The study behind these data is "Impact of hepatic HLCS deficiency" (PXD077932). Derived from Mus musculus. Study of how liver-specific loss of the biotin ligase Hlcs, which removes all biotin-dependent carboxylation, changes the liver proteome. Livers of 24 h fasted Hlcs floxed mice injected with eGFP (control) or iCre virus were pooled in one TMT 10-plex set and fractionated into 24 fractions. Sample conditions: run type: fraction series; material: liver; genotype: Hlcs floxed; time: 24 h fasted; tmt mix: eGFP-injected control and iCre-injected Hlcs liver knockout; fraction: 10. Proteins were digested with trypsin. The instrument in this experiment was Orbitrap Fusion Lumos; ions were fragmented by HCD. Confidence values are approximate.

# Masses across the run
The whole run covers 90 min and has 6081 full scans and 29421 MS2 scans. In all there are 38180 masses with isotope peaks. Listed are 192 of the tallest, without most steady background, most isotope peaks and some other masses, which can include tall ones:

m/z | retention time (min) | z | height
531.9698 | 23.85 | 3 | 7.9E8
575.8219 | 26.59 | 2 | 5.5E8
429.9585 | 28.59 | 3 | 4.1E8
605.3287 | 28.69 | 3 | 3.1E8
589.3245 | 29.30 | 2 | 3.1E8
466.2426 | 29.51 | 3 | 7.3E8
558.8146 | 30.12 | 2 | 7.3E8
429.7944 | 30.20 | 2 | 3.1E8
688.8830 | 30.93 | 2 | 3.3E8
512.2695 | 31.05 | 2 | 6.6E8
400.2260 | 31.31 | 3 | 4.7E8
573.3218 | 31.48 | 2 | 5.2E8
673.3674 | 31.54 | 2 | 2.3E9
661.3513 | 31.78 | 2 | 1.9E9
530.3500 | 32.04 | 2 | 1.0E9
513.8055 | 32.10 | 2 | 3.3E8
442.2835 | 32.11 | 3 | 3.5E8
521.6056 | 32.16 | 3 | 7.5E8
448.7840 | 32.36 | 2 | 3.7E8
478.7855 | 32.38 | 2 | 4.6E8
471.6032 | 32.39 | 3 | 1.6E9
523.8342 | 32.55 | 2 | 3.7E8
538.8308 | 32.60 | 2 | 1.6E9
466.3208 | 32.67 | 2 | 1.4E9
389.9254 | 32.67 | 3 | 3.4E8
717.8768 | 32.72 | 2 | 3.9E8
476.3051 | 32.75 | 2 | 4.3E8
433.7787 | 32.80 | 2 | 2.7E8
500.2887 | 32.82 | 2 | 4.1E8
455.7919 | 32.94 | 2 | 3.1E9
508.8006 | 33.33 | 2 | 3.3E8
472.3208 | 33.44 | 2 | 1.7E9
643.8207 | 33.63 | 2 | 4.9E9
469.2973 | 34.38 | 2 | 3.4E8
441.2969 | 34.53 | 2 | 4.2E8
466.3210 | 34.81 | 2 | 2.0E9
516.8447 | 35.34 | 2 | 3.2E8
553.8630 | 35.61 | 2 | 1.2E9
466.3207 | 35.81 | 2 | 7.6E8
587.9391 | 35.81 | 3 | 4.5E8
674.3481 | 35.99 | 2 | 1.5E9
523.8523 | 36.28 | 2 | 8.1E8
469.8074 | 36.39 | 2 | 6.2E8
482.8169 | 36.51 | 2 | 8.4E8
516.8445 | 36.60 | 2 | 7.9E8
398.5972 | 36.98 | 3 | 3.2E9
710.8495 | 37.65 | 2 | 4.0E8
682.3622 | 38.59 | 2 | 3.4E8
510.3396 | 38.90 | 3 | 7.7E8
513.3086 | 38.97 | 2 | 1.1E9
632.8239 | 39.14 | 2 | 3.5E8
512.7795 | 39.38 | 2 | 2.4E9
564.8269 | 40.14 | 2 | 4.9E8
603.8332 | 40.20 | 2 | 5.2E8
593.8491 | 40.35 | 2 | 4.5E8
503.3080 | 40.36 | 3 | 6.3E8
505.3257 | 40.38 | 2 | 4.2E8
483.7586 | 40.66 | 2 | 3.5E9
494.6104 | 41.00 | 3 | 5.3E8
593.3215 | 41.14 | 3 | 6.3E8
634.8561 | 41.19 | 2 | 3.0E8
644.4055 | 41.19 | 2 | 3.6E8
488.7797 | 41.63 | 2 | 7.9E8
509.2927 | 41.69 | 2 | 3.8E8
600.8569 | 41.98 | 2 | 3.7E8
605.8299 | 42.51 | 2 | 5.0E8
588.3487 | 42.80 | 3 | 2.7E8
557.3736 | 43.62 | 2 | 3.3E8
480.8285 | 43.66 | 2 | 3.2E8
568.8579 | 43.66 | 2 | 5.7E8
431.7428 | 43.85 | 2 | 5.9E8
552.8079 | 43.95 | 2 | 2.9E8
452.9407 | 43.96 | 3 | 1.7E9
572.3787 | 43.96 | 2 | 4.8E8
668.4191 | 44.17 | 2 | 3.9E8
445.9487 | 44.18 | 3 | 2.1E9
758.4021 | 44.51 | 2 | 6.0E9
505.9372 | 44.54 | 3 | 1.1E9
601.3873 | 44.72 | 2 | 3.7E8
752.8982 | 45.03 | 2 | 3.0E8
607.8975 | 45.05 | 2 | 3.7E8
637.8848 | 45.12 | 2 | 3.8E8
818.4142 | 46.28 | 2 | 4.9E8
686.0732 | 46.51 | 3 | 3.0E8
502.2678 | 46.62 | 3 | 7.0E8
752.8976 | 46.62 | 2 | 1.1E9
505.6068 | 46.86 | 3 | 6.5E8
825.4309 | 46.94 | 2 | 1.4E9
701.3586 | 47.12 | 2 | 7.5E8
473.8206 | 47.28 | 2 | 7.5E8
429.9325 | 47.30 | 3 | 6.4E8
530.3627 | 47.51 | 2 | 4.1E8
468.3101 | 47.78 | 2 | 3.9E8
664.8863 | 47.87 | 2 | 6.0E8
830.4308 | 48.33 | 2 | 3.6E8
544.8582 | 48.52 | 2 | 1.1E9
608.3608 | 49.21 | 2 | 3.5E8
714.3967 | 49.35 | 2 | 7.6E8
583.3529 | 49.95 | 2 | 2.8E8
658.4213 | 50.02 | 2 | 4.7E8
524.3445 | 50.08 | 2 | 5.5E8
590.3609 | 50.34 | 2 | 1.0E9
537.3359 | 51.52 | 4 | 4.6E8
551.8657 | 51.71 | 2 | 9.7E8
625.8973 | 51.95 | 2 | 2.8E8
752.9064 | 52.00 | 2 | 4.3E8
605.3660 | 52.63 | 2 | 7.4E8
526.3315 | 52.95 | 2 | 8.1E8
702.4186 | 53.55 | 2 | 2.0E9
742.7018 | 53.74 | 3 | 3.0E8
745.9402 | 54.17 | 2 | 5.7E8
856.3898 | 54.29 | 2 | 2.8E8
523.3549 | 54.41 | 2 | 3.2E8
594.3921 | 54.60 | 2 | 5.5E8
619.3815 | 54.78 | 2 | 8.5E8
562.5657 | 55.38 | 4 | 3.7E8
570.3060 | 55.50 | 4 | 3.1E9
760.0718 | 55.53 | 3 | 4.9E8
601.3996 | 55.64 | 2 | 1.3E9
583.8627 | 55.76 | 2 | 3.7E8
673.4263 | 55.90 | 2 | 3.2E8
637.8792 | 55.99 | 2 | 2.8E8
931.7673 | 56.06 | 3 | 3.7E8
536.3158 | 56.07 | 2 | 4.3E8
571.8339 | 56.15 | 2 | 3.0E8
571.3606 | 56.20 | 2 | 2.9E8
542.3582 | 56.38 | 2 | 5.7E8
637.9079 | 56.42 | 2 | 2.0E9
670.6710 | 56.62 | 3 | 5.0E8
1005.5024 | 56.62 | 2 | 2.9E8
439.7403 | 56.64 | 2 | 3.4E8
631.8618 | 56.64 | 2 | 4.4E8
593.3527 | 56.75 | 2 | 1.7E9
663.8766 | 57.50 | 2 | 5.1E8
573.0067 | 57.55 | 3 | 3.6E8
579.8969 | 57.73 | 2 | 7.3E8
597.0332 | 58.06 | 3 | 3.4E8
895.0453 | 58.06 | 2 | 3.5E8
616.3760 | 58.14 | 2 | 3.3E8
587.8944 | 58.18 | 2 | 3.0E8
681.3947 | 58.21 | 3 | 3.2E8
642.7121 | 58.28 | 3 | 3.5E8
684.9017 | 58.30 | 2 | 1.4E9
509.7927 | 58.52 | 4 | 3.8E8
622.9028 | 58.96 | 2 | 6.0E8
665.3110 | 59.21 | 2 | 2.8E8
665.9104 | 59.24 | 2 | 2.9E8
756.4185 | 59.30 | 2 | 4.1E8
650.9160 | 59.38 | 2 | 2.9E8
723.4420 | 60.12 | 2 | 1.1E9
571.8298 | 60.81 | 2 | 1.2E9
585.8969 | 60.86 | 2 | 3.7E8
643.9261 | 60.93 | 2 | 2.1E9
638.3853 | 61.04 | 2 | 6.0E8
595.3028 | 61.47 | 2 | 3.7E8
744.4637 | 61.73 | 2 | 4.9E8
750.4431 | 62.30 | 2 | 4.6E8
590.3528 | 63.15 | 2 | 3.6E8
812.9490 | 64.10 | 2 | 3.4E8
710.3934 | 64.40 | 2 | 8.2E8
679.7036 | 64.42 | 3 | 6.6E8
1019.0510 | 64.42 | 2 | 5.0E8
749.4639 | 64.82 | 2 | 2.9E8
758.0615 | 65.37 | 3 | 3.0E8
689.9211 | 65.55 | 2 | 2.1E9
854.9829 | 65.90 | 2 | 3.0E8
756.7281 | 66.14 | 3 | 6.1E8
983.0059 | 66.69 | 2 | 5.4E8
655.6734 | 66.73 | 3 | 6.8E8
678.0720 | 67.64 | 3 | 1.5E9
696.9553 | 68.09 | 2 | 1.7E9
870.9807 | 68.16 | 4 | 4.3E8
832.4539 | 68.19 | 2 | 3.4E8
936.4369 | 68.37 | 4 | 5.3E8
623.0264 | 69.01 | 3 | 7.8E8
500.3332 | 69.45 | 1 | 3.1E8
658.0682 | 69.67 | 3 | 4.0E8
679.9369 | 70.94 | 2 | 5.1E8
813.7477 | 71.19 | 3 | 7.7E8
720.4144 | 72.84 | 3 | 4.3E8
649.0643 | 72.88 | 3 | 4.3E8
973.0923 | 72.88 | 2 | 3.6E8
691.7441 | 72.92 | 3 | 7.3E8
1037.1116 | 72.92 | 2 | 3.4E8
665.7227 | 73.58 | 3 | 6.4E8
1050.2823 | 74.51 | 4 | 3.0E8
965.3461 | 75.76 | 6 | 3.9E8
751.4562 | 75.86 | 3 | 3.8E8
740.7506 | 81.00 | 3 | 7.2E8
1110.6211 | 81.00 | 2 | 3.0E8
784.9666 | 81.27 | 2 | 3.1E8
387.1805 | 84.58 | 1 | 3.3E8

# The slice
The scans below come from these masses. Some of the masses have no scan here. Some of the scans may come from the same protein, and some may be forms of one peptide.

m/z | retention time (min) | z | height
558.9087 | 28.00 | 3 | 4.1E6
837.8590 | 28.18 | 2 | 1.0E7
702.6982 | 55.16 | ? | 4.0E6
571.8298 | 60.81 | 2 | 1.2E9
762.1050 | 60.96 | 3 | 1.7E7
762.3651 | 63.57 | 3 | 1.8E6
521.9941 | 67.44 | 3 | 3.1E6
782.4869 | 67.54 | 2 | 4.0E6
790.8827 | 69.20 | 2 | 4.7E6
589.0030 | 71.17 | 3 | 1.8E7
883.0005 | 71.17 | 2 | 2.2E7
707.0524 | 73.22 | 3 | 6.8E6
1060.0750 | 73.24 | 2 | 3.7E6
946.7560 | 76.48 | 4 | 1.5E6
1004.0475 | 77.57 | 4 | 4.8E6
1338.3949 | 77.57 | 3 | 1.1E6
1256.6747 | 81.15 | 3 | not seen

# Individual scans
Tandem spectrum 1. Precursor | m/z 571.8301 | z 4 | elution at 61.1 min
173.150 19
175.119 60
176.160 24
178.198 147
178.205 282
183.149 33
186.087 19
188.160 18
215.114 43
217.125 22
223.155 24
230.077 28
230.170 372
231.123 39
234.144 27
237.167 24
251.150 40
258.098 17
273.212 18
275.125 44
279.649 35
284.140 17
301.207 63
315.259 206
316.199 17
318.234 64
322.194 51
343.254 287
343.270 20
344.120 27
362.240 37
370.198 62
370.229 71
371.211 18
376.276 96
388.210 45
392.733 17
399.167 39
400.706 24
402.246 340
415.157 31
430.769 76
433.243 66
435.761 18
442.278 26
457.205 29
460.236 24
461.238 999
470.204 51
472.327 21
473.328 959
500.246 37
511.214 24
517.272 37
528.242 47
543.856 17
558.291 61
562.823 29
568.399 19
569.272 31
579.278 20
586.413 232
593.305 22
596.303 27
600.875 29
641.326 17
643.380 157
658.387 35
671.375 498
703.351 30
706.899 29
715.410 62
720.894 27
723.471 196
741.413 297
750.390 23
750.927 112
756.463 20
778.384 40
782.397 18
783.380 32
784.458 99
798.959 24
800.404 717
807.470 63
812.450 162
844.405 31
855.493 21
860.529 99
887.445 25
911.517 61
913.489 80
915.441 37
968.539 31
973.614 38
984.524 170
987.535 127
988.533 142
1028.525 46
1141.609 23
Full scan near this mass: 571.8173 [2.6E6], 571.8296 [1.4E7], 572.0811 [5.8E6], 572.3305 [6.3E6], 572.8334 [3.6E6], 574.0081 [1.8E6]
Candidates:
* [TMT6plex]-AC[Carbamidomethyl]PLLANDNILHHLPK[TMT6plex]: 0.99
Protein: Arylacetamide deacetylase (Aadac, Q99PG0)
Fragment ions: int. AN 186.09; int. LH-CO 223.16; int. ND 230.08; whole tag 230.17; y2++ 237.17; int. LH 251.15; a1 273.21; int. HH 275.13; b1 301.21; int. NDN 344.12; y4++ 362.24; y1 376.28; int. LHH 388.21; int. ANDN 415.16; y5++ 430.77; a2 433.24; int. NDNI 457.21; b2 461.24; y2 473.33; y7++ 543.86; b3 558.29; y3-H2O 568.40; y3 586.41; y8++ 600.88; a4 643.38; y9++ 658.39; b4 671.38; y10-NH3++ 706.90; y10++ 715.41; y4 723.47; y11++ 750.93; a5 756.46; b5 784.46; y12-NH3++ 798.96; y12++ 807.47; b6 855.49; y5 860.53; y6 973.61
Another precursor seems to contribute: [TMT6plex]-LPWDAVGR (2+, m/z 571.83): y1 175.12; y4 402.25; y5 517.27; y6 703.35; b4 741.41; y7 800.40; b5 812.45; b6 911.52; b7 968.54

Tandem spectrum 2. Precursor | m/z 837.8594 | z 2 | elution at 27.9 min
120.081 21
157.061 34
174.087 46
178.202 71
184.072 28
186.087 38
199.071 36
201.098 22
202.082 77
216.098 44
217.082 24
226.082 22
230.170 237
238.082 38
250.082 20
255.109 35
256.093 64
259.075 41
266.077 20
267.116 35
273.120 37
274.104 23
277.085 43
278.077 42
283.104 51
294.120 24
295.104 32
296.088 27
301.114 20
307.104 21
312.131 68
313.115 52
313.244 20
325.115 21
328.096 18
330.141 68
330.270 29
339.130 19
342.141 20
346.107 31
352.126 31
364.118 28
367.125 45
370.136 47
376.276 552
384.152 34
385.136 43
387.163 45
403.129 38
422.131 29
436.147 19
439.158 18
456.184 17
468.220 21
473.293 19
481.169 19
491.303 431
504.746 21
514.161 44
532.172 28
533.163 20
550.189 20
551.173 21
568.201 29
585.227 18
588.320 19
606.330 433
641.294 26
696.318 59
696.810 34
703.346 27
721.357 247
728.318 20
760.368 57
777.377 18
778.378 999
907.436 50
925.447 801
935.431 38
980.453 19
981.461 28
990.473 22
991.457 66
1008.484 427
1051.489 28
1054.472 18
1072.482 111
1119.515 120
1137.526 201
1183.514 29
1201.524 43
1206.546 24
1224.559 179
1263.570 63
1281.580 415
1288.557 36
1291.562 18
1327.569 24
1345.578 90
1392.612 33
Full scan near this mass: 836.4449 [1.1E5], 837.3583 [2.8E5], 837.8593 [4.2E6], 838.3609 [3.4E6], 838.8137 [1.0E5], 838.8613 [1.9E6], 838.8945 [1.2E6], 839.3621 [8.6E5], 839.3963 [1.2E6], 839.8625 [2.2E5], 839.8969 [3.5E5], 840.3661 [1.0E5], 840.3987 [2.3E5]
Candidates:
* NSQGSEM[Oxidation]FGDDDK[TMT6plex]: 0.99
Protein: Desmoplakin (Dsp, E9Q557)
Fragment ions: F immonium 120.08; a2 174.09; b2-H2O 184.07; int. QG 186.09; int. SE-H2O 199.07; b2 202.08; int. SQ 216.10; int. SE 217.08; whole tag 230.17; int. SQG-H2O 255.11; int. GSE-H2O 256.09; int. EM[Oxidation]-H2O 259.08; int. SQG 273.12; int. GSE 274.10; int. EM[Oxidation] 277.09; b3-H2O 312.13; b3-NH3 313.12; b3 330.14; int. SEM[Oxidation]-H2O 346.11; int. SEM[Oxidation] 364.12; b4-NH3 370.14; y1 376.28; b4 387.16; b5-H2O 456.18; y2-H2O 473.29; y2 491.30; b6-H2O 585.23; y3-H2O 588.32; y3 606.33; y4-H2O 703.35; y4 721.36; y11-H2O++ 728.32; y5-H2O 760.37; y5 778.38; y6-H2O 907.44; y6 925.45; y7-CH4SO 1008.48; y7-H2O 1054.47; y7 1072.48; y8-CH4SO 1137.53; y8-H2O 1183.51; y8 1201.52; y9-CH4SO 1224.56; y10-CH4SO 1281.58; y9 1288.56; y10-H2O 1327.57; y10 1345.58

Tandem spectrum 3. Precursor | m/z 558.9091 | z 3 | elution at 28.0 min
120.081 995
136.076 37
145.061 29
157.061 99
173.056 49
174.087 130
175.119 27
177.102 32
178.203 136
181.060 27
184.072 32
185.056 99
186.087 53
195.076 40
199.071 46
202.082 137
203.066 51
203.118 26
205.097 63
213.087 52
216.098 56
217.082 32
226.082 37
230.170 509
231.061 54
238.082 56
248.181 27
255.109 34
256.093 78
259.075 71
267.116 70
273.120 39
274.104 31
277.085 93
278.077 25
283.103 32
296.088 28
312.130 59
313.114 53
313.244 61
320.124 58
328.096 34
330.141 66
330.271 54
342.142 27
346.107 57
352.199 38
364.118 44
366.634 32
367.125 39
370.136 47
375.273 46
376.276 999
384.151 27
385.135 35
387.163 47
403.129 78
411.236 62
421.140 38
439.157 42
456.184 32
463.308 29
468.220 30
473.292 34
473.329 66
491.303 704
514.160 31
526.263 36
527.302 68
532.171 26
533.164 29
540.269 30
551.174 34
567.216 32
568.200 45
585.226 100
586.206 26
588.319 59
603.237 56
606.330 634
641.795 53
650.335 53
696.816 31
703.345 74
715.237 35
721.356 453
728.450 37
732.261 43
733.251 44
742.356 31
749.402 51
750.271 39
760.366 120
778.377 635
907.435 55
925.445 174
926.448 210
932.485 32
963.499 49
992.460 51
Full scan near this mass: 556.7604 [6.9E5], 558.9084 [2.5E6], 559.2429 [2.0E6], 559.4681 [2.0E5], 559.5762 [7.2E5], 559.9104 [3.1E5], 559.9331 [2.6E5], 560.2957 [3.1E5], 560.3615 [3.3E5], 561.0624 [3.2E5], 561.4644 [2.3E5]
Same neutral mass as scan 2, at another charge and at about the same time. Recurring here: scan 2's b3, b4, y1, y2, y3, y4, y5 and y6.
Candidates:
* NSQGSEM[Oxidation]FGDDDK[TMT6plex]: 0.99
Protein: Desmoplakin (Dsp, E9Q557)
Fragment ions: F immonium 120.08; int. GS 145.06; int. GD 173.06; a2 174.09; int. FG-CO 177.10; b2-H2O 184.07; b2-NH3 185.06; int. QG 186.09; int. SE-H2O 199.07; b2 202.08; int. DD-CO 203.07; int. FG 205.10; int. SQ 216.10; int. SE 217.08; whole tag 230.17; int. DD 231.06; int. SQG-H2O 255.11; int. GSE-H2O 256.09; int. EM[Oxidation]-H2O 259.08; int. SQG 273.12; int. GSE 274.10; int. EM[Oxidation] 277.09; b3-H2O 312.13; b3-NH3 313.11; int. FGD 320.12; b3 330.14; int. SEM[Oxidation]-H2O 346.11; int. SEM[Oxidation] 364.12; b4-NH3 370.14; y1 376.28; b4 387.16; int. GSEM[Oxidation] 421.14; b5-H2O 456.18; y2-H2O 473.29; y2 491.30; b6-H2O 585.23; b6-NH3 586.21; y3-H2O 588.32; b6 603.24; y3 606.33; y4-H2O 703.35; y4 721.36; b7-H2O 732.26; b7-NH3 733.25; b7 750.27; y5-H2O 760.37; y5 778.38; y6-H2O 907.44; y6 925.45

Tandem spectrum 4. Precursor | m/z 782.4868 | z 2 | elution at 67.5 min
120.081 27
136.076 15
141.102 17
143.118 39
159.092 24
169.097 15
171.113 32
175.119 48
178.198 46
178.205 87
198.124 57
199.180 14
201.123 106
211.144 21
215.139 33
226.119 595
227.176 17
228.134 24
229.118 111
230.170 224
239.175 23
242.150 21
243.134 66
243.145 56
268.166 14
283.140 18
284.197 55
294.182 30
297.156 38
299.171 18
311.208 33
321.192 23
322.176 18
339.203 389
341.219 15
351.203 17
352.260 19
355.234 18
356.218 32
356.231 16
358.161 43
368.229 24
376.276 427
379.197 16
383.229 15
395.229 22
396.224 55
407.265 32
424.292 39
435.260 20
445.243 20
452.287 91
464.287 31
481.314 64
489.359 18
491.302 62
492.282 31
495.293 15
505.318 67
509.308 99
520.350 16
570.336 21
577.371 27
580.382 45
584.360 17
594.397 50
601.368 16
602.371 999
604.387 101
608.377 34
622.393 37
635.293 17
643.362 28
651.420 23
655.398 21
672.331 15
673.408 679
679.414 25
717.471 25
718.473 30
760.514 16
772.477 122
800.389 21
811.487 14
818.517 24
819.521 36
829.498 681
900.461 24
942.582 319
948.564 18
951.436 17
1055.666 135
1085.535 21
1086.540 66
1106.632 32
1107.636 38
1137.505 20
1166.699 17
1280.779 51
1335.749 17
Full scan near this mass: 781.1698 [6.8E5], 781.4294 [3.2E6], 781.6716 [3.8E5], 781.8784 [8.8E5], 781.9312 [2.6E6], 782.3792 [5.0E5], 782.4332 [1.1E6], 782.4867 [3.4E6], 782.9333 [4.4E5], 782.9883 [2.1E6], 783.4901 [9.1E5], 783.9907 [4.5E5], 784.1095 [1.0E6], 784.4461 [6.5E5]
Candidates:
* GLLPQLLGVAPEK[TMT6plex]: 0.80
* GLIPQLIGVAPEK[TMT6plex]: 0.15
Leucine and isoleucine cannot be told apart here.
Protein: Electrogenic aspartate/glutamate antiporter SLC25A13, mitochondrial (Slc25a13, Q9QXX4) (or a close relative)
Fragment ions, assuming the first: int. AP-CO 141.10; a2 143.12; int. AP 169.10; b2 171.11; int. PQ-CO 198.12; int. LL-CO 199.18; int. LP 211.14; int. PQ 226.12; int. LL 227.18; int. GVA 228.13; whole tag 230.17; int. QL 242.15; int. VAP 268.17; b3 284.20; int. LPQ 339.20; int. LGVA 341.22; int. QLL 355.23; y1 376.28; int. LLPQ 452.29; a5 481.31; b5-H2O 491.30; b5-NH3 492.28; y2 505.32; b5 509.31; y3-H2O 584.36; a6 594.40; y3 602.37; b6-H2O 604.39; int. PQLLGV 608.38; b6 622.39; y4-H2O 655.40; y4 673.41; b7-H2O 717.47; y5 772.48; y6-H2O 811.49; y6 829.50; y7 942.58; y8 1055.67; y9-NH3 1166.70; y10 1280.78

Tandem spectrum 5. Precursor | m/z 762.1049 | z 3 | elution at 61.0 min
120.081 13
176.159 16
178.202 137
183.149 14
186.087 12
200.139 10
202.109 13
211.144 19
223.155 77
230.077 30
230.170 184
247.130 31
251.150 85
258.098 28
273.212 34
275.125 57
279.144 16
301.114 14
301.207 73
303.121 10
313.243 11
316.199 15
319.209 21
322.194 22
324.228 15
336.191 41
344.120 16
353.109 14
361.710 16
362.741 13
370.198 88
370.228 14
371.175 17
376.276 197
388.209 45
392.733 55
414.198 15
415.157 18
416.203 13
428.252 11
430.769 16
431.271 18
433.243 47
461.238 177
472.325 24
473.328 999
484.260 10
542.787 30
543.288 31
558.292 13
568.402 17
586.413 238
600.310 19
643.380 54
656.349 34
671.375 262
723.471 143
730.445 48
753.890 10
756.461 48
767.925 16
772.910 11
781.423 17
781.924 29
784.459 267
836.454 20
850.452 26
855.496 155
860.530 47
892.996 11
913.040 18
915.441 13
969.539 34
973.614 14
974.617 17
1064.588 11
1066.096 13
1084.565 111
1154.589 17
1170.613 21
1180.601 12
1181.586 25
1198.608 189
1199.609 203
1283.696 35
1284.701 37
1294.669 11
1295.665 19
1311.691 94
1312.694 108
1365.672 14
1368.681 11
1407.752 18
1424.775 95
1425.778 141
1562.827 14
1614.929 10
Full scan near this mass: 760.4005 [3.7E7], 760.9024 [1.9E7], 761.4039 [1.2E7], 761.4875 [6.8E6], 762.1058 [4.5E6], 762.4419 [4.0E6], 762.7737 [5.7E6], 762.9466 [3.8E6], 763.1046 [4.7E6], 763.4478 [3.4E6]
The same neutral mass as scan 1, in a different charge state and at about the same time. The peaks in common include scan 1's b6, y1, y2, y3, y4, y5, y5++ and y6.
Candidates:
* [TMT6plex]-AC[Carbamidomethyl]PLLANDNILHHLPK[TMT6plex]: 0.99
Protein: Arylacetamide deacetylase (Aadac, Q99PG0)
Fragment ions: int. PL-CO 183.15; int. AN 186.09; int. PL 211.14; int. LH-CO 223.16; int. ND 230.08; whole tag 230.17; int. HH-CO 247.13; int. LH 251.15; a1 273.21; int. HH 275.13; int. AND 301.11; b1 301.21; int. PLL 324.23; int. NDN 344.12; int. C[Carbamidomethyl]PL 371.18; y1 376.28; int. LHH 388.21; int. LAND 414.20; int. ANDN 415.16; y5++ 430.77; a2 433.24; b2 461.24; y2 473.33; int. C[Carbamidomethyl]PLL 484.26; b3 558.29; y3-H2O 568.40; y3 586.41; a4 643.38; b4 671.38; y4 723.47; a5 756.46; b12-NH3++ 772.91; b12++ 781.42; b12++ M+1 781.92; b5 784.46; b6 855.50; y5 860.53; b7 969.54; y6 973.61; b8 1084.57; a9 1170.61; b9-H2O 1180.60; b9-NH3 1181.59; b9 1198.61; b9 M+1 1199.61; a10 1283.70; a10 M+1 1284.70; b10-NH3 1294.67; b10 1311.69; b10 M+1 1312.69; b11-NH3 1407.75; b11 1424.78; b11 M+1 1425.78

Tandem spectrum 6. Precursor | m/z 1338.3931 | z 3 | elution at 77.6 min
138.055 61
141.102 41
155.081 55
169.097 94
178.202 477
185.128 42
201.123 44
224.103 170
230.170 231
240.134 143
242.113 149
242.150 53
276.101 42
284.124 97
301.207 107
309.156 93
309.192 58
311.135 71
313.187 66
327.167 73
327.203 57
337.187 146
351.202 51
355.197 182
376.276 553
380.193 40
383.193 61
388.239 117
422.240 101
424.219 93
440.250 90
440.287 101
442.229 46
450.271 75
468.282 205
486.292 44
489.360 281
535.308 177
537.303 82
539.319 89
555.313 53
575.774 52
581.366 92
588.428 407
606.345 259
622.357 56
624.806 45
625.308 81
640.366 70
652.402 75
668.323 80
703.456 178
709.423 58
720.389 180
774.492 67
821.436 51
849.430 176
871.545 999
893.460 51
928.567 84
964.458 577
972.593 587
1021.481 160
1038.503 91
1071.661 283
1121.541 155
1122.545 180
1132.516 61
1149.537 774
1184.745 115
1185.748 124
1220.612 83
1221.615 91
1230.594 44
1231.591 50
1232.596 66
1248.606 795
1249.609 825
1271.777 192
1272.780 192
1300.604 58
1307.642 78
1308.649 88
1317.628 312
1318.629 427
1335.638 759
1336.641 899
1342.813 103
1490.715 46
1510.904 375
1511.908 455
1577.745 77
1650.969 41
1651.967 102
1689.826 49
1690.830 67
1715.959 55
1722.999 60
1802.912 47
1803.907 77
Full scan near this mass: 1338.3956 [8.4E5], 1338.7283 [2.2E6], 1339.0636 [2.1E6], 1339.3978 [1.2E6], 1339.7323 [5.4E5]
Candidates:
* [TMT6plex]-ASFANEDGQVSPGSLLLAGAIAGM[Oxidation]PAASLVTPADVIK[TMT6plex]: 0.99
Protein: Electrogenic aspartate/glutamate antiporter SLC25A13, mitochondrial (Slc25a13, Q9QXX4)
Fragment ions: int. PA-CO 141.10; int. PG 155.08; int. PA 169.10; int. LA 185.13; int. SL 201.12; int. SPG-H2O 224.10; whole tag 230.17; int. PAA 240.13; int. SPG 242.11; int. LAG 242.15; int. AGM[Oxidation] 276.10; int. PAD 284.12; b1 301.21; int. LAGA 313.19; int. PAAS 327.17; int. PGSL 355.20; y1 376.28; int. PADV 383.19; b2 388.24; int. PAASL 440.25; int. PGSLL 468.28; y2 489.36; b3 535.31; int. PAASLV 539.32; int. PGSLLL 581.37; y3 588.43; b4 606.35; y4 703.46; b5 720.39; y5 774.49; a6 821.44; b6 849.43; y6 871.55; b7 964.46; y7 972.59; b8 1021.48; y8 1071.66; a9 1121.54; a9 M+1 1122.55; b9-NH3 1132.52; b9 1149.54; y9 1184.75; y9 M+1 1185.75; a10 1220.61; a10 M+1 1221.62; b10-H2O 1230.59; b10-H2O M+1 1231.59; b10-H2O M+2 1232.60; b10 1248.61; b10 M+1 1249.61; y10 1271.78; y10 M+1 1272.78; a11 1307.64; a11 M+1 1308.65; b11-H2O 1317.63; b11-H2O M+1 1318.63; b11 1335.64; b11 M+1 1336.64; y11 1342.81; y13 1510.90; y13 M+1 1511.91; y15-CH4SO 1650.97; b15 1689.83; b15 M+1 1690.83; b16 1802.91; b16 M+1 1803.91

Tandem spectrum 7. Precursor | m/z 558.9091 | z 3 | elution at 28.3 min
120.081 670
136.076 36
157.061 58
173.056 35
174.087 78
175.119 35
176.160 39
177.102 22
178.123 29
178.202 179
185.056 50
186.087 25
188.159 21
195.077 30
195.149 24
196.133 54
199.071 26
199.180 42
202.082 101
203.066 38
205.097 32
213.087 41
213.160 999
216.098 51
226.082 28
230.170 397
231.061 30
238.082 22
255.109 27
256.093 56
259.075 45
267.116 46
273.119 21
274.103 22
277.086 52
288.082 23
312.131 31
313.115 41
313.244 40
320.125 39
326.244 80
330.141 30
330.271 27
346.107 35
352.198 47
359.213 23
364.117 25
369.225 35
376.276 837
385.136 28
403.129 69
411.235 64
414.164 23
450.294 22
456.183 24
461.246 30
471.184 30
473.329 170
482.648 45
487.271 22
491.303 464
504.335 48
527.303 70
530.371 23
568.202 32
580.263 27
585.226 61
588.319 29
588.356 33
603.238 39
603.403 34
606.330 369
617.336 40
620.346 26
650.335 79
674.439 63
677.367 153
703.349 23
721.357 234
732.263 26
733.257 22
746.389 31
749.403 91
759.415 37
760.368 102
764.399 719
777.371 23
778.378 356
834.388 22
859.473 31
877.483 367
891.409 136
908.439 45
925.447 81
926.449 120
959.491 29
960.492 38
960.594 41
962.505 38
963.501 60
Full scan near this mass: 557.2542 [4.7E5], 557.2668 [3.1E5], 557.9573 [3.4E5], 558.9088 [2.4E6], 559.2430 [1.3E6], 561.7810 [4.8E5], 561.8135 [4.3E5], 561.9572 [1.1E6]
The same precursor as scan 3 and at about the same time. Recurring here: scan 3's b3, b6, y1, y2, y3, y4, y5 and y6.
Candidates:
* NSQGSEM[Oxidation]FGDDDK[TMT6plex]: 0.99
Protein: Desmoplakin (Dsp, E9Q557)
Fragment ions: F immonium 120.08; a2 174.09; b2-NH3 185.06; b2 202.08; whole tag 230.17; int. SQG-H2O 255.11; int. GSE-H2O 256.09; int. SQG 273.12; int. GSE 274.10; int. GDD 288.08; b3-H2O 312.13; b3-NH3 313.12; int. FGD 320.13; b3 330.14; int. SEM[Oxidation]-H2O 346.11; int. SEM[Oxidation] 364.12; y1 376.28; b5-H2O 456.18; y2 491.30; b6-H2O 585.23; y3-H2O 588.32; b6 603.24; y3 606.33; y4-H2O 703.35; y4 721.36; b7-H2O 732.26; y5-H2O 760.37; y5 778.38; y6 925.45

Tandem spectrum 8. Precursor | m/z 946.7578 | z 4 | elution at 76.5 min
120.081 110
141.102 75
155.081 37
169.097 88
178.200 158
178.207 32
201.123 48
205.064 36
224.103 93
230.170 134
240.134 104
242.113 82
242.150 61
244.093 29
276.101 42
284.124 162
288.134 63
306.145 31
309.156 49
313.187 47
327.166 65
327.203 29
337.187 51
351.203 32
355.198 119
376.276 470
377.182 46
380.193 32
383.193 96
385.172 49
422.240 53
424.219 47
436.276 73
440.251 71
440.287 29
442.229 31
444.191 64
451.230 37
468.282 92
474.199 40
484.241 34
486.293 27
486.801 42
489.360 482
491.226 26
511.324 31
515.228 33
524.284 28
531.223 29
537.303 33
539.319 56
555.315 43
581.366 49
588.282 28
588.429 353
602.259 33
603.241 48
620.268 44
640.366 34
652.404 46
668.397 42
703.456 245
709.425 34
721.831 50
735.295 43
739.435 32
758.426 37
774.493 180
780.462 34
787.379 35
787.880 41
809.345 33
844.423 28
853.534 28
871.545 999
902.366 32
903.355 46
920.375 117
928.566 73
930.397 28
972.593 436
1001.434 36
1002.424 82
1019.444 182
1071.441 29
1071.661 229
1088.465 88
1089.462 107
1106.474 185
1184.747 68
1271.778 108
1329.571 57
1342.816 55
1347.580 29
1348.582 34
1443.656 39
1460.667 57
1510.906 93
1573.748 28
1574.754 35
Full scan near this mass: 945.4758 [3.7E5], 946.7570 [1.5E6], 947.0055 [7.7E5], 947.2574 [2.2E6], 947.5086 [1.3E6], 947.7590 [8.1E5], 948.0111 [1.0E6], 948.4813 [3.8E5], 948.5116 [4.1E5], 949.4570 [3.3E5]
Compared with scan 6, the neutral mass is about 229.16 Da lighter. Recurring here: scan 6's y5, y6, y7, y8, y9, y10, y11 and y13. Moved by the same mass: that scan's b3 to 306.15, b4 to 377.18, b5 to 491.23, b6 to 620.27, b7 to 735.30.
Candidates:
* ASFANEDGQVSPGSLLLAGAIAGM[Oxidation]PAASLVTPADVIK[TMT6plex]: 0.98
Protein: Electrogenic aspartate/glutamate antiporter SLC25A13, mitochondrial (Slc25a13, Q9QXX4)
Fragment ions: F immonium 120.08; int. PA-CO 141.10; int. PG 155.08; int. PA 169.10; int. SL 201.12; int. GM[Oxidation] 205.06; int. SPG-H2O 224.10; whole tag 230.17; int. PAA 240.13; int. SPG 242.11; int. LAG 242.15; int. NE 244.09; int. AGM[Oxidation] 276.10; int. PAD 284.12; b3-H2O 288.13; b3 306.15; int. LAGA 313.19; int. PAAS 327.17; int. PGSL 355.20; y1 376.28; b4 377.18; int. PADV 383.19; int. TPAD 385.17; y6++ 436.28; int. PAASL 440.25; int. PGSLL 468.28; b5-NH3 474.20; y7++ 486.80; y2 489.36; b5 491.23; int. PAASLV 539.32; int. PGSLLL 581.37; y3 588.43; b6-H2O 602.26; b6-NH3 603.24; b6 620.27; y4 703.46; b7 735.30; y5 774.49; y6-H2O 853.53; y6 871.55; b9-H2O 902.37; b9-NH3 903.36; b9 920.38; y7 972.59; b10-H2O 1001.43; b10-NH3 1002.42; b10 1019.44; y8 1071.66; b11-H2O 1088.47; b11-H2O M+1 1089.46; b11 1106.47; y9 1184.75; y10 1271.78; b14-H2O 1329.57; y11 1342.82; b14 1347.58; b14 M+1 1348.58; b15 1460.67; y13 1510.91; b16 1573.75; b16 M+1 1574.75

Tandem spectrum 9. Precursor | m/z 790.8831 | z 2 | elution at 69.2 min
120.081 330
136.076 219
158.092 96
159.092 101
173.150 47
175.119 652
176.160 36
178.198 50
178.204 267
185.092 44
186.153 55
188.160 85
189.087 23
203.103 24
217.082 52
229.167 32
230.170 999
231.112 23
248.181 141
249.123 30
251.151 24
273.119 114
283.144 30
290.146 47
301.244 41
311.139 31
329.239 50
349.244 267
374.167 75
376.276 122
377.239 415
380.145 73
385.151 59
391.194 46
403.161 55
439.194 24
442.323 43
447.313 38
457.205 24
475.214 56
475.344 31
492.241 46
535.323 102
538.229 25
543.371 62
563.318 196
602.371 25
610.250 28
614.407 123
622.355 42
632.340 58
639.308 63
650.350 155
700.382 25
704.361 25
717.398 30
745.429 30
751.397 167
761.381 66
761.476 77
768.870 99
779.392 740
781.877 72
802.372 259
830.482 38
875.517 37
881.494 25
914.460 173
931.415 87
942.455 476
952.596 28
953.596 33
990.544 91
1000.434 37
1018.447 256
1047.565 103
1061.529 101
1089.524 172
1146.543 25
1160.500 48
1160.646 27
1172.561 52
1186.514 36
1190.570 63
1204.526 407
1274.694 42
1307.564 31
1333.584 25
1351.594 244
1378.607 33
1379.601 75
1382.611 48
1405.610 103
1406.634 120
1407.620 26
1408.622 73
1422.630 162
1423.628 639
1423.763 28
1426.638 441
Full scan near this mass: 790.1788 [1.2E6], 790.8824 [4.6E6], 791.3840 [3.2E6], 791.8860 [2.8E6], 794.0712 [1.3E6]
Candidates:
* [TMT6plex]-FWSEYFTTDR: 0.99
Protein: Arylacetamide deacetylase (Aadac, Q99PG0)
Fragment ions: F immonium 120.08; Y immonium 136.08; y1-NH3 158.09; W immonium 159.09; y1 175.12; int. TT-H2O 185.09; int. SE-CO 189.09; int. TT 203.10; int. SE 217.08; whole tag 230.17; int. FT-H2O 231.11; int. FT 249.12; y2-NH3 273.12; int. YF-CO 283.14; y2 290.15; int. YF 311.14; a1 349.24; y3-NH3 374.17; b1 377.24; int. SEY 380.15; int. WSE-H2O 385.15; y3 391.19; int. WSE 403.16; y7-H2O++ 457.21; y4-NH3 475.21; y4 492.24; a2 535.32; b2 563.32; a3 622.36; b3-H2O 632.34; y5 639.31; b3 650.35; a4 751.40; b4-H2O 761.38; b4 779.39; p-H2O++ 781.88; y6 802.37; a5 914.46; y7 931.42; b5 942.46; y8-H2O 1000.43; y8 1018.45; a6 1061.53; b6 1089.52; b7-H2O 1172.56; y9-H2O 1186.51; b7 1190.57; y9 1204.53; b9 1406.63

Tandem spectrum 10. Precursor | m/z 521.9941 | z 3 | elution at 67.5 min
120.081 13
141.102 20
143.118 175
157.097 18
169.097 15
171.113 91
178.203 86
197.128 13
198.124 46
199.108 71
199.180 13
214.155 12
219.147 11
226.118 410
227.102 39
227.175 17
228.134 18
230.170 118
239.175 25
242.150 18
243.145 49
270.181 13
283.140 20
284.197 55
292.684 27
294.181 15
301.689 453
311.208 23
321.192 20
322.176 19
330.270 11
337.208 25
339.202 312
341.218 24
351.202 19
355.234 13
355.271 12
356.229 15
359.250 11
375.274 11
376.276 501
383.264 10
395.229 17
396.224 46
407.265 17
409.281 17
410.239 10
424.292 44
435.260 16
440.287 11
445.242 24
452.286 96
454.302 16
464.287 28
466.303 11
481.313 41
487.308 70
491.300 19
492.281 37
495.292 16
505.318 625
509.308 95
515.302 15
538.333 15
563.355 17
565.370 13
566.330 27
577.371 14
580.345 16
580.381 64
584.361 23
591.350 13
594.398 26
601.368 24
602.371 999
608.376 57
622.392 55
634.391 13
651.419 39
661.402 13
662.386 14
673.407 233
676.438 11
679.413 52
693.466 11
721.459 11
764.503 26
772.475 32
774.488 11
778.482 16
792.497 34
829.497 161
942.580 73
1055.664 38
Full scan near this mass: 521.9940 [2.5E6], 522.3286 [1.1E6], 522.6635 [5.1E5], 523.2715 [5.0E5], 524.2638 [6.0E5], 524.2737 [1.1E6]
Candidates:
* GLLPQLLGVAPEK[TMT6plex]: 0.80
* GLIPQLIGVAPEK[TMT6plex]: 0.15
Leucine and isoleucine cannot be told apart here.
Protein: Electrogenic aspartate/glutamate antiporter SLC25A13, mitochondrial (Slc25a13, Q9QXX4) (or a close relative)
Fragment ions, assuming the first: int. AP-CO 141.10; a2 143.12; int. GV 157.10; int. AP 169.10; b2 171.11; int. PQ-CO 198.12; int. PE-CO 199.11; int. LL-CO 199.18; int. QL-CO 214.16; int. PQ 226.12; int. PE 227.10; int. LL 227.18; int. GVA 228.13; whole tag 230.17; int. QL 242.15; int. LGV 270.18; b3 284.20; y3-H2O++ 292.68; y3++ 301.69; y4++ 337.21; int. LPQ 339.20; int. LGVA 341.22; int. QLL 355.23; y1-NH3 359.25; y1 376.28; int. LLGV 383.26; int. LLPQ 452.29; a5 481.31; y2-H2O 487.31; b5-H2O 491.30; b5-NH3 492.28; y2 505.32; b5 509.31; y3-H2O 584.36; a6 594.40; y3 602.37; int. PQLLGV 608.38; b6 622.39; y4 673.41; a8 764.50; y5 772.48; b8-H2O 774.49; b8 792.50; y6 829.50; y7 942.58; y8 1055.66

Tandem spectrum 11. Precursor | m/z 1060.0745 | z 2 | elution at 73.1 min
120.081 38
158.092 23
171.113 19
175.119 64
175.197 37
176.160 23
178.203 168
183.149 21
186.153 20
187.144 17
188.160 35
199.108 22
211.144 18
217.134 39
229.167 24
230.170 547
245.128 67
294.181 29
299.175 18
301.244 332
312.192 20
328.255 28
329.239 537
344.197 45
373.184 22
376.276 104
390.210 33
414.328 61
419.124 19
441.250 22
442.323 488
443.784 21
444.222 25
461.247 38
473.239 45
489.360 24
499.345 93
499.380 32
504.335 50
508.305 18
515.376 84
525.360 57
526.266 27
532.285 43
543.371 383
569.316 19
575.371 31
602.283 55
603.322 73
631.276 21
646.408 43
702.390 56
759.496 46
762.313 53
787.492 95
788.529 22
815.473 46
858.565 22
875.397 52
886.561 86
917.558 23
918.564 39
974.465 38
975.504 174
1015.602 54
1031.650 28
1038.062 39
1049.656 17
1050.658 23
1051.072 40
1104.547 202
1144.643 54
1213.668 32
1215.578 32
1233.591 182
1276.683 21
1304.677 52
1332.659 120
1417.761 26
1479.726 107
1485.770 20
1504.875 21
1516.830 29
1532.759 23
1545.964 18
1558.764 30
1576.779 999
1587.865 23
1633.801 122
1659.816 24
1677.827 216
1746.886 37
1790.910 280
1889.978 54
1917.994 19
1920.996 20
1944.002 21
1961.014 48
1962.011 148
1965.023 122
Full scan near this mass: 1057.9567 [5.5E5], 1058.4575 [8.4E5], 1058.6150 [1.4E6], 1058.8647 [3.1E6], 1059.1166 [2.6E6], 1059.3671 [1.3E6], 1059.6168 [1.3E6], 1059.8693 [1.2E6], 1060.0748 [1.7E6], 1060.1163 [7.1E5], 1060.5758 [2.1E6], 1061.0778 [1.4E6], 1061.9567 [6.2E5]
Candidates:
* [TMT6plex]-VLTPFVEEC[Carbamidomethyl]LVAAAGGTR: 0.99
Protein: Electrogenic aspartate/glutamate antiporter SLC25A13, mitochondrial (Slc25a13, Q9QXX4)
Fragment ions: F immonium 120.08; y1-NH3 158.09; int. VA 171.11; y1 175.12; int. TP 199.11; int. PF-CO 217.13; whole tag 230.17; int. PF 245.13; int. LTP-H2O 294.18; a1 301.24; int. LTP 312.19; b1 329.24; int. PFV 344.20; y4-NH3 373.18; y4 390.21; a2 414.33; int. EEC[Carbamidomethyl] 419.12; b2 442.32; y5-NH3 444.22; y5 461.25; int. PFVE 473.24; a3 515.38; b3-H2O 525.36; y6 532.29; b3 543.37; int. PFVEE 602.28; y7 603.32; y8 702.39; a5 759.50; int. PFVEEC[Carbamidomethyl] 762.31; b5 787.49; y9 815.47; a6 858.57; b6 886.56; y10 975.50; b7 1015.60; p-H2O++ 1051.07; y11 1104.55; b8 1144.64; y12-H2O 1215.58; y12 1233.59; a9 1276.68; b9 1304.68; y13 1332.66; b10 1417.76; y14 1479.73; b11 1516.83; y15-H2O 1558.76; y15 1576.78; b12 1587.87; y16-H2O 1659.82; y16 1677.83; y17 1790.91

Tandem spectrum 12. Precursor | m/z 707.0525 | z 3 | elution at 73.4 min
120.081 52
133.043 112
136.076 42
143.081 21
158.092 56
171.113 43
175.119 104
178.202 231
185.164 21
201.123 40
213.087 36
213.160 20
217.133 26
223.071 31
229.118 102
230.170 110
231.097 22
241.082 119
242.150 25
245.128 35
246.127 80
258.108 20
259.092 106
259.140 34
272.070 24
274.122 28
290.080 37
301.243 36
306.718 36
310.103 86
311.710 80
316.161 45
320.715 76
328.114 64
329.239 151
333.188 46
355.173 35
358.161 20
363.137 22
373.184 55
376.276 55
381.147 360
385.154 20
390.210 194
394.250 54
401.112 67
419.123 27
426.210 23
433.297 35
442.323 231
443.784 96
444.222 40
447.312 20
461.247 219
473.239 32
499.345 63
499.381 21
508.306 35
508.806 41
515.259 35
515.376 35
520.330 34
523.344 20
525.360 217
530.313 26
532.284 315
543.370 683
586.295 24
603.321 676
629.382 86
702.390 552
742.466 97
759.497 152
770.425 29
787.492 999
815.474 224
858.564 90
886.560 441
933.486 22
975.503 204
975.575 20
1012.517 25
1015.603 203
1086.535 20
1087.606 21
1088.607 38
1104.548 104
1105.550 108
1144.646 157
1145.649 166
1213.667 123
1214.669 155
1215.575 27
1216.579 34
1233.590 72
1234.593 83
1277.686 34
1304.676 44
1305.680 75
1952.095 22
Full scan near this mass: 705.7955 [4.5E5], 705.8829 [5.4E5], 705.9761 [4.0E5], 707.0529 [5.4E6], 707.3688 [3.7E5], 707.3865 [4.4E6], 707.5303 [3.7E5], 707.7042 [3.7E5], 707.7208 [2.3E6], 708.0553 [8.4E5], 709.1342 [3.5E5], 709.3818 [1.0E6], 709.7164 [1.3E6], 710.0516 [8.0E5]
Same neutral mass as scan 11, in a different charge state and at about the same time. Recurring here: scan 11's y5, y6, y7, y8, y9, y10, y11 and y12.
Candidates:
* [TMT6plex]-VLTPFVEEC[Carbamidomethyl]LVAAAGGTR: 0.99
Protein: Electrogenic aspartate/glutamate antiporter SLC25A13, mitochondrial (Slc25a13, Q9QXX4)
Fragment ions: F immonium 120.08; C(cam) immonium 133.04; int. AA 143.08; y1-NH3 158.09; int. VA 171.11; y1 175.12; int. LV-CO 185.16; int. VE-CO 201.12; int. LV 213.16; int. PF-CO 217.13; int. VE 229.12; whole tag 230.17; int. EE-CO 231.10; int. EE-H2O 241.08; int. VAA 242.15; int. PF 245.13; int. C[Carbamidomethyl]L-CO 246.13; int. EE 259.09; y2-NH3 259.14; int. EC[Carbamidomethyl]-H2O 272.07; int. C[Carbamidomethyl]L 274.12; int. EC[Carbamidomethyl] 290.08; a1 301.24; y3-NH3 316.16; b1 329.24; y3 333.19; int. VEE 358.16; y4-NH3 373.18; y4 390.21; int. EEC[Carbamidomethyl]-H2O 401.11; int. EEC[Carbamidomethyl] 419.12; b2 442.32; y5-NH3 444.22; y5 461.25; int. PFVE 473.24; y6-NH3 515.26; a3 515.38; b3-H2O 525.36; y6 532.28; b3 543.37; y7-NH3 586.30; y7 603.32; y8 702.39; a5 759.50; b5 787.49; y9 815.47; a6 858.56; b6 886.56; y10 975.50; b7 1015.60; y11-H2O 1086.54; y11 1104.55; y11 M+1 1105.55; b8 1144.65; b8 M+1 1145.65; y12-H2O 1215.58; y12-H2O M+1 1216.58; y12 1233.59; y12 M+1 1234.59; b9 1304.68

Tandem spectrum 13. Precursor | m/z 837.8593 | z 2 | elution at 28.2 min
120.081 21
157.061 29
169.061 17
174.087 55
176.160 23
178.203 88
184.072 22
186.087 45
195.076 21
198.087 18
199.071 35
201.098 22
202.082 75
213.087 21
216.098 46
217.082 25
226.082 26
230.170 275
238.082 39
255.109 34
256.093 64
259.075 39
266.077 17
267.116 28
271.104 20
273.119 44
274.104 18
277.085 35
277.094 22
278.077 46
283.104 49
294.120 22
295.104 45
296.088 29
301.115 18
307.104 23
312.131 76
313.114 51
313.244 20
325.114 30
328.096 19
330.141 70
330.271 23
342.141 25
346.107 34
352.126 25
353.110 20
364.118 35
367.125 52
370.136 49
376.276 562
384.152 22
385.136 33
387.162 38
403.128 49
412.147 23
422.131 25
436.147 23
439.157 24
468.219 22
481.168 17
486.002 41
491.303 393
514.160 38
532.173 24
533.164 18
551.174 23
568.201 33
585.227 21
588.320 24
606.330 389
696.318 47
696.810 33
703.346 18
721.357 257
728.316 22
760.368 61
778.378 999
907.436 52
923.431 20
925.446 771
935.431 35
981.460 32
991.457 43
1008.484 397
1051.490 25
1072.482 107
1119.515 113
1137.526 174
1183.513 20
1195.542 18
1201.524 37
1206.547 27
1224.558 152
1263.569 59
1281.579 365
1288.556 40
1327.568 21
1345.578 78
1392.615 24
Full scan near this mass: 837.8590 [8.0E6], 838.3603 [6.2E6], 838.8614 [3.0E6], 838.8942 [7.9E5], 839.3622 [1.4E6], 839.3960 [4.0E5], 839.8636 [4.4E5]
Same precursor as scan 2 and at about the same time. Shared peaks include scan 2's y3, y4, y5, y6, y7, y8, y9 and y10.
Candidates:
* NSQGSEM[Oxidation]FGDDDK[TMT6plex]: 0.99
Protein: Desmoplakin (Dsp, E9Q557)
Fragment ions: F immonium 120.08; a2 174.09; b2-H2O 184.07; int. QG 186.09; int. SQ-H2O 198.09; int. SE-H2O 199.07; b2 202.08; int. SQ 216.10; int. SE 217.08; whole tag 230.17; int. SQG-H2O 255.11; int. GSE-H2O 256.09; int. EM[Oxidation]-H2O 259.08; int. SQG 273.12; int. GSE 274.10; int. EM[Oxidation] 277.09; b3-H2O 312.13; b3-NH3 313.11; b3 330.14; int. SEM[Oxidation]-H2O 346.11; int. SEM[Oxidation] 364.12; b4-NH3 370.14; y1 376.28; b4 387.16; y2 491.30; b6-H2O 585.23; y3-H2O 588.32; y3 606.33; y4-H2O 703.35; y4 721.36; y11-H2O++ 728.32; y5-H2O 760.37; y5 778.38; y6-H2O 907.44; y6 925.45; y7-CH4SO 1008.48; y7 1072.48; y8-CH4SO 1137.53; y8-H2O 1183.51; y8 1201.52; y9-CH4SO 1224.56; y10-CH4SO 1281.58; y9 1288.56; y10-H2O 1327.57; y10 1345.58

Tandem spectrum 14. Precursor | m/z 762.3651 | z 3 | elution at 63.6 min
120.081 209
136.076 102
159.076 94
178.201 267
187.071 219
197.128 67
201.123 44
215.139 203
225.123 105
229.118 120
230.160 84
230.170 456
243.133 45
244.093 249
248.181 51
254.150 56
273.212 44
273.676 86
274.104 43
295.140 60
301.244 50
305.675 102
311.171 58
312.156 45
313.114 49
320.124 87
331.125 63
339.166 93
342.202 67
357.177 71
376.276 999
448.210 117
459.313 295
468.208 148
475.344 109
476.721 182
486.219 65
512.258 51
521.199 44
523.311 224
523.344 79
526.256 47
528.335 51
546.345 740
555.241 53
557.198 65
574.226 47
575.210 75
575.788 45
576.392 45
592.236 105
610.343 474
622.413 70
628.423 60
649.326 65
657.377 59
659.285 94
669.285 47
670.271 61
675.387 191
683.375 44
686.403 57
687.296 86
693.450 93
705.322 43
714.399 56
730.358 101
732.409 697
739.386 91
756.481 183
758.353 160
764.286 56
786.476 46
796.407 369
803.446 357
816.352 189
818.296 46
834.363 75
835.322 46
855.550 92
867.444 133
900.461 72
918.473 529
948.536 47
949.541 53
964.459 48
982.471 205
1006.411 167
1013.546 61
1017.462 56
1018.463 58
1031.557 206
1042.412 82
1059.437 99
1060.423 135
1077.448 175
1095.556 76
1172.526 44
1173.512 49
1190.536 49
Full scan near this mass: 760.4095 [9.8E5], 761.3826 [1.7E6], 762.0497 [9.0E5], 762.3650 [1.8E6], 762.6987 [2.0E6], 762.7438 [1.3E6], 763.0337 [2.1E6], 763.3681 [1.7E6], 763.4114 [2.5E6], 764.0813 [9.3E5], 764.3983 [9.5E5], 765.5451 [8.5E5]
Candidates:
* ELGGESNFGDALLDAGESM[Oxidation]K[TMT6plex]: 0.99
Protein: Endophilin-A2 (Sh3gl1, Q62419)
Fragment ions: F immonium 120.08; a2 215.14; b2-H2O 225.12; whole tag 230.17; b2 243.13; int. GGE 244.09; y3-CH4SO++ 273.68; int. GES 274.10; y3++ 305.68; int. ESN-H2O 313.11; int. FGD 320.12; int. ESN 331.13; b4-H2O 339.17; int. LLD 342.20; b4 357.18; y1 376.28; y2-CH4SO 459.31; b5-H2O 468.21; b5 486.22; y2 523.31; y3-CH4SO 546.35; b6-H2O 555.24; y3 610.34; b7-H2O 669.29; b7-NH3 670.27; y4-CH4SO 675.39; b7 687.30; y5-CH4SO 732.41; y4 739.39; y5 796.41; y6-CH4SO 803.45; b8-H2O 816.35; b8 834.36; y6 867.44; y7-CH4SO 918.47; y7-H2O 964.46; y7 982.47; b10 1006.41; y8-CH4SO 1031.56; b11-H2O 1059.44; b11-NH3 1060.42; b11 1077.45; y8 1095.56; b12-H2O 1172.53; b12-NH3 1173.51; b12 1190.54

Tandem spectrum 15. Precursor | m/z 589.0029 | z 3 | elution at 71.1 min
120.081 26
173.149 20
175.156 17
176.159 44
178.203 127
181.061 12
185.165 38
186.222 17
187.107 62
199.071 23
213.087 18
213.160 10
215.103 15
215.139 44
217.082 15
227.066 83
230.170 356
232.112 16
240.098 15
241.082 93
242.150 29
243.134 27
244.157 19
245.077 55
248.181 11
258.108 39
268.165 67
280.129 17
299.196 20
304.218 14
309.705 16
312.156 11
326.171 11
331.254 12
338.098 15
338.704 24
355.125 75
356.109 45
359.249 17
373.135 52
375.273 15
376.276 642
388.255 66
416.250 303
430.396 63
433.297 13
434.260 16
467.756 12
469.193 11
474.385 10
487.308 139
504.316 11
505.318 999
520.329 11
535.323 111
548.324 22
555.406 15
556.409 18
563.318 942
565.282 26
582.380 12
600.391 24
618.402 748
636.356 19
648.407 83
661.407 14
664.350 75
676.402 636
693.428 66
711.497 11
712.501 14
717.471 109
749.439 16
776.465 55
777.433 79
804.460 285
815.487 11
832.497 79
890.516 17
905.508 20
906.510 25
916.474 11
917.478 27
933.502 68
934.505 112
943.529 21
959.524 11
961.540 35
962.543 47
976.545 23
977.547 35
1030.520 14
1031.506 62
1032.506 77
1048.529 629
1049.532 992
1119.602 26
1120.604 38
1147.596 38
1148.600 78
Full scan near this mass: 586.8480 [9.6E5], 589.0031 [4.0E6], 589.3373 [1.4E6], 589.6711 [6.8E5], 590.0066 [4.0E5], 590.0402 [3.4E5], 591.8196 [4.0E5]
Candidates:
* [TMT6plex]-WFLQEDVLEK[TMT6plex]: 0.99
Protein: Arylacetamide deacetylase (Aadac, Q99PG0)
Fragment ions: F immonium 120.08; int. VL-CO 185.17; int. DV-CO 187.11; int. VL 213.16; int. DV 215.10; int. LE-CO 215.14; int. ED-CO 217.08; int. ED-H2O 227.07; whole tag 230.17; int. QE-H2O 240.10; int. LQ 242.15; int. LE 243.13; y2-H2O++ 244.16; int. ED 245.08; int. QE 258.11; y3++ 309.71; int. QED-H2O 355.13; y1-NH3 359.25; int. QED 373.14; y1 376.28; a1 388.26; b1 416.25; y2-H2O 487.31; y2 505.32; a2 535.32; b2 563.32; y3-H2O 600.39; y3 618.40; a3 648.41; b3 676.40; y4 717.47; a4 776.47; b4 804.46; y5 832.50; a5 905.51; b5-NH3 916.47; b5 933.50; y6-H2O 943.53; y6 961.54; b6-H2O 1030.52; b6-NH3 1031.51; b6-NH3 M+1 1032.51; b6 1048.53; a7 1119.60; b7 1147.60

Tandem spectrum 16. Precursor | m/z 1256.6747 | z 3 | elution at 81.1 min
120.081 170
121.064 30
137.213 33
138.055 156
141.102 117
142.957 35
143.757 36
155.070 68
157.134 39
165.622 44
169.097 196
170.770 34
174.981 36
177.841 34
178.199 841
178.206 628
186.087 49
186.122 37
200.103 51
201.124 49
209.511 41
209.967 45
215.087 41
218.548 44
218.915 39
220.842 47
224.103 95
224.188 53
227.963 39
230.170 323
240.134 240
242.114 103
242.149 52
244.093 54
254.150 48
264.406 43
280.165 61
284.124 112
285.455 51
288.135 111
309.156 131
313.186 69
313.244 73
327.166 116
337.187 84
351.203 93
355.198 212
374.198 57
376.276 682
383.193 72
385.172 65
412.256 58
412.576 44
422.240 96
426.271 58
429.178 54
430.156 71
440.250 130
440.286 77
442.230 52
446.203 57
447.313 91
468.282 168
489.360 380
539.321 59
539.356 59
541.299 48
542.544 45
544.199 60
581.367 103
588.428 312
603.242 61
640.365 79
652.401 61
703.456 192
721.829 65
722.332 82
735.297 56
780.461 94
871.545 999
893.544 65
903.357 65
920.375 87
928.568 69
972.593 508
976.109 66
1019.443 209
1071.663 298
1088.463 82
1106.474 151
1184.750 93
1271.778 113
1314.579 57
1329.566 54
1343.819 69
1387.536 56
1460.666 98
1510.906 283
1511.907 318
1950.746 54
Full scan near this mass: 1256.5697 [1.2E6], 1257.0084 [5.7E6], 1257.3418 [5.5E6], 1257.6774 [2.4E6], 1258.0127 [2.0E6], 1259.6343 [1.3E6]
Compared with scan 8, this peptide measures about 16.00 Da lighter. Recurring here: scan 8's y3, y4, y6, y7, y8, y9, y10 and y13.
Candidates:
* ASFANEDGQVSPGSLLLAGAIAGMPAASLVTPADVIK[TMT6plex]: 0.90
Protein: Electrogenic aspartate/glutamate antiporter SLC25A13, mitochondrial (Slc25a13, Q9QXX4)
Fragment ions: F immonium 120.08; int. PA-CO 141.10; int. PA 169.10; int. AN 186.09; int. AGA 200.10; int. SL 201.12; int. SPG-H2O 224.10; whole tag 230.17; int. PAA 240.13; int. SPG 242.11; int. LAG 242.15; int. NE 244.09; int. PAD 284.12; b3-H2O 288.14; int. LAGA 313.19; int. PAAS 327.17; int. PGSL 355.20; y1 376.28; int. PADV 383.19; int. TPAD 385.17; int. ANED 430.16; int. PAASL 440.25; int. PGSLL 468.28; y2 489.36; int. PAASLV 539.32; int. PGSLLL 581.37; y3 588.43; b6-NH3 603.24; y4 703.46; b7 735.30; y6 871.55; b9 920.38; y7 972.59; b10 1019.44; y8 1071.66; b11-H2O 1088.46; b11 1106.47; y9 1184.75; y10 1271.78; b14-H2O 1329.57; b15 1460.67; y13 1510.91; y13 M+1 1511.91

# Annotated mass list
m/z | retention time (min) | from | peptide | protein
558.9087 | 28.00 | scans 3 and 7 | NSQGSEM[Oxidation]FGDDDK[TMT6plex] | Dsp
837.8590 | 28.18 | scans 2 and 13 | NSQGSEM[Oxidation]FGDDDK[TMT6plex] | Dsp
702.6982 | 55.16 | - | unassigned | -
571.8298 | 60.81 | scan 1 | [TMT6plex]-AC[Carbamidomethyl]PLLANDNILHHLPK[TMT6plex] | Aadac
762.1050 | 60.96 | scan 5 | [TMT6plex]-AC[Carbamidomethyl]PLLANDNILHHLPK[TMT6plex] | Aadac
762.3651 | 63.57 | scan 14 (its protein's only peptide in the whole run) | ELGGESNFGDALLDAGESM[Oxidation]K[TMT6plex] | Sh3gl1 (rests on one peptide)
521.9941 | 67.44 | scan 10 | GLLPQLLGVAPEK[TMT6plex] (I or L uncertain) | Slc25a13 (or a close relative)
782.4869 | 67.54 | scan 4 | GLLPQLLGVAPEK[TMT6plex] (I or L uncertain) | Slc25a13 (or a close relative)
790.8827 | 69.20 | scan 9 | [TMT6plex]-FWSEYFTTDR | Aadac
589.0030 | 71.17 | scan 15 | [TMT6plex]-WFLQEDVLEK[TMT6plex] | Aadac
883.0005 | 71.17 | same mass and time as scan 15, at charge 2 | [TMT6plex]-WFLQEDVLEK[TMT6plex] | Aadac
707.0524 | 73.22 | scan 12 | [TMT6plex]-VLTPFVEEC[Carbamidomethyl]LVAAAGGTR | Slc25a13
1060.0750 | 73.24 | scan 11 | [TMT6plex]-VLTPFVEEC[Carbamidomethyl]LVAAAGGTR | Slc25a13
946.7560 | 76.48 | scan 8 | ASFANEDGQVSPGSLLLAGAIAGM[Oxidation]PAASLVTPADVIK[TMT6plex] | Slc25a13
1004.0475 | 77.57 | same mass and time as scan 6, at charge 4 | [TMT6plex]-ASFANEDGQVSPGSLLLAGAIAGM[Oxidation]PAASLVTPADVIK[TMT6plex] | Slc25a13
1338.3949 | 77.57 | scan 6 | [TMT6plex]-ASFANEDGQVSPGSLLLAGAIAGM[Oxidation]PAASLVTPADVIK[TMT6plex] | Slc25a13
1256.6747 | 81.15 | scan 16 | ASFANEDGQVSPGSLLLAGAIAGMPAASLVTPADVIK[TMT6plex] | Slc25a13

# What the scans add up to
- Scans 1, 5, 9 and 15: 3 peptides of Arylacetamide deacetylase (Aadac, Q99PG0). These scans cover residues 165-174, 248-257 and 318-333 of its 398 residues.
- Scans 4, 6, 8, 10, 11, 12 and 16: 3 peptides of Electrogenic aspartate/glutamate antiporter SLC25A13, mitochondrial (Slc25a13, Q9QXX4). These scans cover residues 194-211, 394-406 and 510-546 of its 676 residues. 1 of the peptides could also come from a close relative.